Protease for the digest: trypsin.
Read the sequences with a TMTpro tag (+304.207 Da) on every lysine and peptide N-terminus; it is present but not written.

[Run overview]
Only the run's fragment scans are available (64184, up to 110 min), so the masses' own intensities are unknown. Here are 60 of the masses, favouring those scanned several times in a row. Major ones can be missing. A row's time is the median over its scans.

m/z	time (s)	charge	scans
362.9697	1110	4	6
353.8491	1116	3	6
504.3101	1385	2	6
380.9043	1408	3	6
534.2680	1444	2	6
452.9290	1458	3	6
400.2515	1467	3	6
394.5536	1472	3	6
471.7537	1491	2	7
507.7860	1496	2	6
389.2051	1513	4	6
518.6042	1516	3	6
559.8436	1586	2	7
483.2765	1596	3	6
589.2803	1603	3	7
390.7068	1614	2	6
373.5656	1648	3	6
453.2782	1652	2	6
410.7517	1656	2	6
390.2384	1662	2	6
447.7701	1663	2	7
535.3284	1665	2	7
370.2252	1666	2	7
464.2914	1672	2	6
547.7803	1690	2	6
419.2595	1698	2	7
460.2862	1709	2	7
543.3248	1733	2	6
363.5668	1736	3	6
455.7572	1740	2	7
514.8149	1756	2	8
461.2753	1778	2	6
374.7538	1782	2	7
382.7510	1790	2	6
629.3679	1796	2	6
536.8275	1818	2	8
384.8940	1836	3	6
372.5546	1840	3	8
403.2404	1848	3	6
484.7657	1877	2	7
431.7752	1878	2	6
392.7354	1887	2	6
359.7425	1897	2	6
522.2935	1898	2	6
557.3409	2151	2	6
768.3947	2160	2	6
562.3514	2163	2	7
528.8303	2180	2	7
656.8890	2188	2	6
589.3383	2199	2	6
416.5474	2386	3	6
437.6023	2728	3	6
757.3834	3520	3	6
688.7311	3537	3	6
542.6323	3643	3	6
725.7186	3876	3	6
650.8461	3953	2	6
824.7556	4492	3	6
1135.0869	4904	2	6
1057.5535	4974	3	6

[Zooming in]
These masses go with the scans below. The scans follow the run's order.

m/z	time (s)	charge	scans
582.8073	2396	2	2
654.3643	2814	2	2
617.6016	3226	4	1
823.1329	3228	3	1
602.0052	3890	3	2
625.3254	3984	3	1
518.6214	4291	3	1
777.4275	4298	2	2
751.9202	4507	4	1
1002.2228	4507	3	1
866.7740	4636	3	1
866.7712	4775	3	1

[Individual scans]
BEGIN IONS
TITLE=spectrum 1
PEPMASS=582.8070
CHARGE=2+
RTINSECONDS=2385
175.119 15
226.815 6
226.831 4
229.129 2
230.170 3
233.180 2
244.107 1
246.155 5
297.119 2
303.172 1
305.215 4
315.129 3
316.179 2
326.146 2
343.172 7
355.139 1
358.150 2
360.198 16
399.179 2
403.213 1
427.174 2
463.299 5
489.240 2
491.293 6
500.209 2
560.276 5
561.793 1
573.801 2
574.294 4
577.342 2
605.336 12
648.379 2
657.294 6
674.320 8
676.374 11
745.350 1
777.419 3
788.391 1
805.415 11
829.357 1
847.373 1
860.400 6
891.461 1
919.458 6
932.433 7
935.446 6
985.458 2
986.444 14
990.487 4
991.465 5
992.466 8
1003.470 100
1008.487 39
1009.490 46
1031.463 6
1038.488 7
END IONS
Peptide matches:
1. WNAENAR - 99%
Fragment assignments: 175.119: y1; 229.129: y2-NH3; 246.155: y2; 297.119: NAE-H2O internal; 305.215: tag ion; 315.129: NAE internal; 343.172: y3-NH3; 360.198: y3; 463.299: a1; 489.240: y4; 491.293: b1; 560.276: y5; 573.801: p-H2O(2+); 574.294: p-NH3(2+); 577.342: a2; 605.336: b2; 648.379: a3; 657.294: y6-NH3; 674.320: y6; 676.374: b3; 777.419: a4; 788.391: b4-NH3; 805.415: b4; 891.461: a5; 919.458: b5; 990.487: b6

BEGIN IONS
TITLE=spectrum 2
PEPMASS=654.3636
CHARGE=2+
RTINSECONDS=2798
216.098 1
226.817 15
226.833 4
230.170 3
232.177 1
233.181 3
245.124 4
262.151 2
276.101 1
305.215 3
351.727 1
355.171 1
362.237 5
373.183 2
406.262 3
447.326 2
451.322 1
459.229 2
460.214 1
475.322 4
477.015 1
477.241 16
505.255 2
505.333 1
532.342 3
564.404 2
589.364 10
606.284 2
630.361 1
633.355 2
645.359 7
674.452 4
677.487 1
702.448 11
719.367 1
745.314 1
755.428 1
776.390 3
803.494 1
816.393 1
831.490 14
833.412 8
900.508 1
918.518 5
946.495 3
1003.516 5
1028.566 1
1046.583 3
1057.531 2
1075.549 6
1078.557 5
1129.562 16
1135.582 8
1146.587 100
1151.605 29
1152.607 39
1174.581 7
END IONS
Peptide matches:
1. GLGGLESQSR - 99%
Fragment assignments: 245.124: y2-NH3; 262.151: y2; 305.215: tag ion; 362.237: b1; 373.183: y3-NH3; 447.326: a2; 459.229: y4-H2O; 460.214: y4-NH3; 475.322: b2; 477.241: y4; 532.342: b3; 589.364: b4; 606.284: y5; 645.359: p-H2O(2+); 674.452: a5; 702.448: b5; 719.367: y6; 776.390: y7; 803.494: a6; 816.393: y8-NH3; 831.490: b6; 833.412: y8; 900.508: b7-H2O; 918.518: b7; 946.495: y9; 1028.566: b8-H2O; 1046.583: b8

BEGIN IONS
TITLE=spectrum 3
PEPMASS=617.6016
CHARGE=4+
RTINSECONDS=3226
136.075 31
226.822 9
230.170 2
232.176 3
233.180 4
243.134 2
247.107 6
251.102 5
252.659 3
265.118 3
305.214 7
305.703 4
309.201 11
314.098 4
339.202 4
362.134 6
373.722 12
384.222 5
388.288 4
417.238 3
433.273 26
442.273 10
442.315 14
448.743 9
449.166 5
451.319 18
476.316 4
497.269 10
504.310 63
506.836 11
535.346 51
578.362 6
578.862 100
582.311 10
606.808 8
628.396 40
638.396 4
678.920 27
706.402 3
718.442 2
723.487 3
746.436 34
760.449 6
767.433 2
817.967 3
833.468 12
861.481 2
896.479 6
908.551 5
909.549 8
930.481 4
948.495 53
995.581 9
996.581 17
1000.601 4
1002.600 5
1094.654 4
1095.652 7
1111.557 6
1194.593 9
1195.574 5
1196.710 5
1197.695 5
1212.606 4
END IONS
Peptide matches:
1. QALESDYTVSGEKK - 99%
Fragment assignments: 136.075: immonium Y; 243.134: LE internal; 247.107: YT-H2O internal; 265.118: YT internal; 305.214: tag ion; 433.273: b1; 442.315: y2(2+); 451.319: y1; 476.316: a2; 504.310: b2; 506.836: y3(2+); 535.346: y4(2+); 578.862: y5(2+); 628.396: y6(2+); 678.920: y7(2+); 706.402: SGEK internal; 718.442: a4; 746.436: b4; 760.449: y8(2+); 817.967: y9(2+); 833.468: b5; 861.481: y10(2+); 930.481: b6-H2O; 948.495: b6; 1111.557: b7; 1194.593: b8-H2O; 1195.574: b8-NH3; 1212.606: b8

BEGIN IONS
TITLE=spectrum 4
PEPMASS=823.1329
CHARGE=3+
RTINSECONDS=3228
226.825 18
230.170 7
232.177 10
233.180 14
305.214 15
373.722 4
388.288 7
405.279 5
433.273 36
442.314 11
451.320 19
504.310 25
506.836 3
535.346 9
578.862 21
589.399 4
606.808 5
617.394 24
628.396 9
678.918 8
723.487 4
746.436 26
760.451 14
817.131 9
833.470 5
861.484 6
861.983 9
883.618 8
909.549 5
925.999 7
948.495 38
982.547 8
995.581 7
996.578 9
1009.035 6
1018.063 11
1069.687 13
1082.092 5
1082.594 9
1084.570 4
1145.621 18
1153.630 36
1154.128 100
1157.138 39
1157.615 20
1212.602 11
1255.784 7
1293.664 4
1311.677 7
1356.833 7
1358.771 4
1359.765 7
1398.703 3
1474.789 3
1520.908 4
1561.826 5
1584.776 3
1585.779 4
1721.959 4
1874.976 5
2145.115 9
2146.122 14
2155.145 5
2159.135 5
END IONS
Same neutral mass as scan 3, at another charge and at about the same time. Recurring here: scan 3's y2(2+), y3(2+), y4(2+), y5(2+), y6(2+), y7(2+), y8(2+) and y10(2+).
Peptide matches:
1. QALESDYTVSGEKK - 99%
Fragment assignments: 305.214: tag ion; 405.279: a1; 433.273: b1; 442.314: y2(2+); 451.320: y1; 504.310: b2; 506.836: y3(2+); 535.346: y4(2+); 578.862: y5(2+); 589.399: a3; 617.394: b3; 628.396: y6(2+); 678.918: y7(2+); 746.436: b4; 760.451: y8(2+); 817.131: p-H2O(3+); 833.470: b5; 861.484: y10(2+); 861.983: y10(2+) iso1; 883.618: y2; 925.999: y11(2+); 948.495: b6; 982.547: y12(2+); 1009.035: b13(2+); 1018.063: y13(2+); 1069.687: y4; 1212.602: b8; 1255.784: y6; 1293.664: b9-H2O; 1311.677: b9; 1356.833: y7; 1398.703: b10; 1584.776: b12; 1585.779: b12 iso1; 1721.959: y10

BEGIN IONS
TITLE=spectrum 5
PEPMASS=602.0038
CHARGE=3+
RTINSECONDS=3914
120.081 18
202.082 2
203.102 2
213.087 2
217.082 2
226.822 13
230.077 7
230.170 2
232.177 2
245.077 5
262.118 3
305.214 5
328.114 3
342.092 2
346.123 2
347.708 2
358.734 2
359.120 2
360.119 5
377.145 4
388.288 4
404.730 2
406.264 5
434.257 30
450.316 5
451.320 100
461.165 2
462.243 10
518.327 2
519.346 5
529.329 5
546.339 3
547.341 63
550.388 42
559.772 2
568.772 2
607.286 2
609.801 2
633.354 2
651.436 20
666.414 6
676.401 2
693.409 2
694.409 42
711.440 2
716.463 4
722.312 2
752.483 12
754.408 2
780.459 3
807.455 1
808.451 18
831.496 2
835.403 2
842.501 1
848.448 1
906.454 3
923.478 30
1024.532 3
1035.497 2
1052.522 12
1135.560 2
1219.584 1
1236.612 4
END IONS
Peptide matches:
1. ELFNDETTVK - 99%
Fragment assignments: 120.081: immonium F; 202.082: ND-CO internal; 203.102: TT internal; 217.082: DE-CO internal; 230.077: ND internal; 245.077: DE internal; 262.118: FN internal; 305.214: tag ion; 328.114: DET-H2O internal; 346.123: DET internal; 359.120: NDE internal; 377.145: FND internal; 406.264: a1; 434.257: b1; 451.320: y1; 519.346: a2; 529.329: b2-H2O; 547.341: b2; 550.388: y2; 651.436: y3; 666.414: a3; 676.401: b3-H2O; 694.409: b3; 752.483: y4; 780.459: a4; 808.451: b4; 906.454: b5-NH3; 923.478: b5; 1024.532: a6; 1035.497: b6-NH3; 1052.522: b6; 1135.560: b7-H2O; 1236.612: b8-H2O

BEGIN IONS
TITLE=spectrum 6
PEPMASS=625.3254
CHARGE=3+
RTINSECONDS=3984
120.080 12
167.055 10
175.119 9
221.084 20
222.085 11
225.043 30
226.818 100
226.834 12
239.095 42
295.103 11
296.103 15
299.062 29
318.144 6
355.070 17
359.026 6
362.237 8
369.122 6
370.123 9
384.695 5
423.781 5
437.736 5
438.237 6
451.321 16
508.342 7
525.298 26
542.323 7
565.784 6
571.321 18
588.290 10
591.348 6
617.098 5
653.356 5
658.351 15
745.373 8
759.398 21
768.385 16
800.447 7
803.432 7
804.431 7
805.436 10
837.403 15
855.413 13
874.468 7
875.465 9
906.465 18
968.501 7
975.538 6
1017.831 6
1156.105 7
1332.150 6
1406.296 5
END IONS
Peptide matches:
1. GYQDSLFTSPEVAR - 99%
Fragment assignments: 120.080: immonium F; 175.119: y1; 362.237: b1; 525.298: b2; 571.321: y5; 653.356: b3; 658.351: y6; 759.398: y7; 768.385: b4; 837.403: b5-H2O; 855.413: b5; 906.465: y8; 968.501: b6

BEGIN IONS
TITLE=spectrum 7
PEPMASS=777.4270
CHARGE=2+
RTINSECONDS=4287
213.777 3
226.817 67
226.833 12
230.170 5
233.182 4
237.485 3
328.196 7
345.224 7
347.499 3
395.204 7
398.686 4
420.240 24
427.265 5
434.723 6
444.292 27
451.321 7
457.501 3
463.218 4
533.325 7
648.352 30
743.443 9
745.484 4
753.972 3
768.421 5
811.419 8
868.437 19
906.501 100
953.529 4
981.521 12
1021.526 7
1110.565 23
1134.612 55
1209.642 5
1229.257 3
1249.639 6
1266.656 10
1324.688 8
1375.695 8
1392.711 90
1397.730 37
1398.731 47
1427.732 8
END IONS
Peptide matches:
1. DIDYGLEVGIR - 99%
Fragment assignments: 328.196: y3-NH3; 345.224: y3; 420.240: b1; 427.265: y4-NH3; 444.292: y4; 463.218: YGLE internal; 533.325: b2; 648.352: b3; 743.443: y7; 768.421: p-H2O(2+); 811.419: b4; 868.437: b5; 906.501: y8; 953.529: a6; 981.521: b6; 1021.526: y9; 1110.565: b7; 1134.612: y10; 1209.642: b8; 1266.656: b9

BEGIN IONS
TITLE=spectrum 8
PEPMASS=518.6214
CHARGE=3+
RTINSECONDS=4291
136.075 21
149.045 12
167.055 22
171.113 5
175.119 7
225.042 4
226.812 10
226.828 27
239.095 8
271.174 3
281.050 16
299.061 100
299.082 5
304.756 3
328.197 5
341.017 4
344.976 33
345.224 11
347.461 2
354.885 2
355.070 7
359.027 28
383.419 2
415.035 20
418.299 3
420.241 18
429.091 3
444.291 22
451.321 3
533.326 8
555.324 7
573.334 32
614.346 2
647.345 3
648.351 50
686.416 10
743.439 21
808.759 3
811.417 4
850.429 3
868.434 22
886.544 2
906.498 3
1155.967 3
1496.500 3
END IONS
Same neutral mass as scan 7, at another charge and at about the same time. Recurring here: that scan's b2, b3, b4, b5, y3, y4, y7 and y8.
Peptide matches:
1. DIDYGLEVGIR - 99%
Fragment assignments: 136.075: immonium Y; 171.113: GL internal; 175.119: y1; 271.174: y2-NH3; 328.197: y3-NH3; 345.224: y3; 420.241: b1; 444.291: y4; 533.326: b2; 555.324: y5-H2O; 573.334: y5; 648.351: b3; 686.416: y6; 743.439: y7; 811.417: b4; 850.429: b5-H2O; 868.434: b5; 906.498: y8

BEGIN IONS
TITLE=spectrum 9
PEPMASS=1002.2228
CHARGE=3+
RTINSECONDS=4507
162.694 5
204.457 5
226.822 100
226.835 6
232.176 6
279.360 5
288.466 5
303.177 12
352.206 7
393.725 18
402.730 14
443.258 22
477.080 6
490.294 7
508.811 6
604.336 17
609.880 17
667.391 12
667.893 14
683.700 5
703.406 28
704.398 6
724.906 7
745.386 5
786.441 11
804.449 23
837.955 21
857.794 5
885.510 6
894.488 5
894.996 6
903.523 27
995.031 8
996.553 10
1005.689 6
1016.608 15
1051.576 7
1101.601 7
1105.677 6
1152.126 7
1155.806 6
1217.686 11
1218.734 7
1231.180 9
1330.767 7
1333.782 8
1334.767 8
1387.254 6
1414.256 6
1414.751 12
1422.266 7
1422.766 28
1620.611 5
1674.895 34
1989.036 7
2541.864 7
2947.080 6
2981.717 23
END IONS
Peptide matches:
1. GQNVTVISNLPEDDIKQLEQR - 99%
Fragment assignments: 303.177: y2; 490.294: b2; 604.336: b3; 609.880: y7(2+); 667.391: y8(2+); 667.893: y8(2+) iso1; 703.406: b4; 724.906: y9(2+); 786.441: b5-H2O; 804.449: b5; 837.955: y11(2+); 885.510: b6-H2O; 894.488: y12(2+); 894.996: y12(2+) iso1; 903.523: b6; 995.031: y14(2+); 996.553: p-NH3(3+); 1016.608: b7; 1051.576: y15(2+); 1105.677: y6; 1217.686: b9; 1218.734: y7; 1330.767: b10; 1333.782: y8; 1674.895: y11; 1989.036: y14

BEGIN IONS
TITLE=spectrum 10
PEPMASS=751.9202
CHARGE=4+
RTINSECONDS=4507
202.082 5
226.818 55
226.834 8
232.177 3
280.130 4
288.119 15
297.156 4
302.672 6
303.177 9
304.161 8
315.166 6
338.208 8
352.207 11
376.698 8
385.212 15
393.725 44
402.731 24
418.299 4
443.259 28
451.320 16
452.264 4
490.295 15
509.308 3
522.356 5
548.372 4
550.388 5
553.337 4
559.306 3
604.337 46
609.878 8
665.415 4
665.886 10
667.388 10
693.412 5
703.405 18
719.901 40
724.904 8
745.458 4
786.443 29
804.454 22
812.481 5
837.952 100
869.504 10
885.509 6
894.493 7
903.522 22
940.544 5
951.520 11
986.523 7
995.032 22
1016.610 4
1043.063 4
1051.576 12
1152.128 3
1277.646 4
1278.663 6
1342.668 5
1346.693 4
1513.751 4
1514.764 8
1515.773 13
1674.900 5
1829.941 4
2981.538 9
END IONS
The same neutral mass as scan 9, in a different charge state and at about the same time. Recurring here: that scan's y7(2+), y8(2+), y9(2+), y11, y11(2+), y12(2+), y14(2+) and y15(2+).
Peptide matches:
1. GQNVTVISNLPEDDIKQLEQR - 99%
Fragment assignments: 202.082: SN internal; 297.156: NVT-H2O internal; 303.177: y2; 315.166: NVT internal; 490.295: b2; 553.337: y6(2+); 604.337: b3; 609.878: y7(2+); 667.388: y8(2+); 703.405: b4; 724.904: y9(2+); 786.443: b5-H2O; 804.454: b5; 837.952: y11(2+); 885.509: b6-H2O; 894.493: y12(2+); 903.522: b6; 951.520: y13(2+); 986.523: y14-NH3(2+); 995.032: y14(2+); 1016.610: b7; 1043.063: y15-NH3(2+); 1051.576: y15(2+); 1674.900: y11

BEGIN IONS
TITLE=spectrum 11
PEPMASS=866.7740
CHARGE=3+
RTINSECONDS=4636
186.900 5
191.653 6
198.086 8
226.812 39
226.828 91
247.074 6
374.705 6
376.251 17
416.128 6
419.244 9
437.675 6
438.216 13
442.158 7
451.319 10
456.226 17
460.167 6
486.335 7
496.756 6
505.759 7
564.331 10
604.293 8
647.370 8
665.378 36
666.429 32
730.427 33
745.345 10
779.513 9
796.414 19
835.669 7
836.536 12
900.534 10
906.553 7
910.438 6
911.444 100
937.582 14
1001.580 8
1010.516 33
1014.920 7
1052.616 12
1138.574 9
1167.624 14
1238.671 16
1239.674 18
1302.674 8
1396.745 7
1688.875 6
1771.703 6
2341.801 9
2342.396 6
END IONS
Peptide matches:
1. ASTTMDVQSAADDTGLPM(+15.99)LVVR - 99%
Fragment assignments: 376.251: b1; 486.335: y4; 564.331: b3; 647.370: b4-H2O; 665.378: b4; 666.429: y6-CH4SO; 730.427: y6; 779.513: y7-CH4SO; 796.414: b5; 836.536: y8-CH4SO; 900.534: y8; 911.444: b6; 937.582: y9-CH4SO; 1001.580: y9; 1010.516: b7; 1138.574: b8; 1238.671: y12-CH4SO; 1239.674: y12-CH4SO iso1; 1302.674: y12; 1396.745: y14-CH4SO

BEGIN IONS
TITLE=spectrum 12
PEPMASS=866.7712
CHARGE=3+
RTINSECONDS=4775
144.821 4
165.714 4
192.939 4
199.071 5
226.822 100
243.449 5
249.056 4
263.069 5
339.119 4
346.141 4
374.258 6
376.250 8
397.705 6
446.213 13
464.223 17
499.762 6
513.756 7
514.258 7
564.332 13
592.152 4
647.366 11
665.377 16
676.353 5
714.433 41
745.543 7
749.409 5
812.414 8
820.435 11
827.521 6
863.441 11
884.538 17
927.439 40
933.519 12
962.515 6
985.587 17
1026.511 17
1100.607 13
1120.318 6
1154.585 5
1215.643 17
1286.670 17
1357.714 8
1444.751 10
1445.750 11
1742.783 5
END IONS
Same precursor as scan 11, but 2 min later. A modification may sit on another residue here, which would move the fragments between the two sites. The peaks in common include scan 11's b1, b3 and b4.
Peptide matches:
1. ASTTM(+15.99)DVQSAADDTGLPMLVVR - 99%
Fragment assignments: 263.069: M(+15.99)D internal; 376.250: b1; 564.332: b3; 647.366: b4-H2O; 665.377: b4; 714.433: y6; 812.414: b5; 827.521: y7; 863.441: b6-CH4SO; 884.538: y8; 927.439: b6; 962.515: b7-CH4SO; 985.587: y9; 1026.511: b7; 1100.607: y10; 1215.643: y11; 1286.670: y12; 1357.714: y13; 1444.751: y14; 1445.750: y14 iso1

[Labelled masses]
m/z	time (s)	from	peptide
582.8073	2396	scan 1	WNAENAR
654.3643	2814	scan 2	GLGGLESQSR
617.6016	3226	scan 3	QALESDYTVSGEKK
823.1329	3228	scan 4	QALESDYTVSGEKK
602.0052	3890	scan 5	ELFNDETTVK
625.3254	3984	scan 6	GYQDSLFTSPEVAR
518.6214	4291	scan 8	DIDYGLEVGIR
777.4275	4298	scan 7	DIDYGLEVGIR
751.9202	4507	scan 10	GQNVTVISNLPEDDIKQLEQR
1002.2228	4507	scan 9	GQNVTVISNLPEDDIKQLEQR
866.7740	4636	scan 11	ASTTMDVQSAADDTGLPM(+15.99)LVVR
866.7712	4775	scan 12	ASTTM(+15.99)DVQSAADDTGLPMLVVR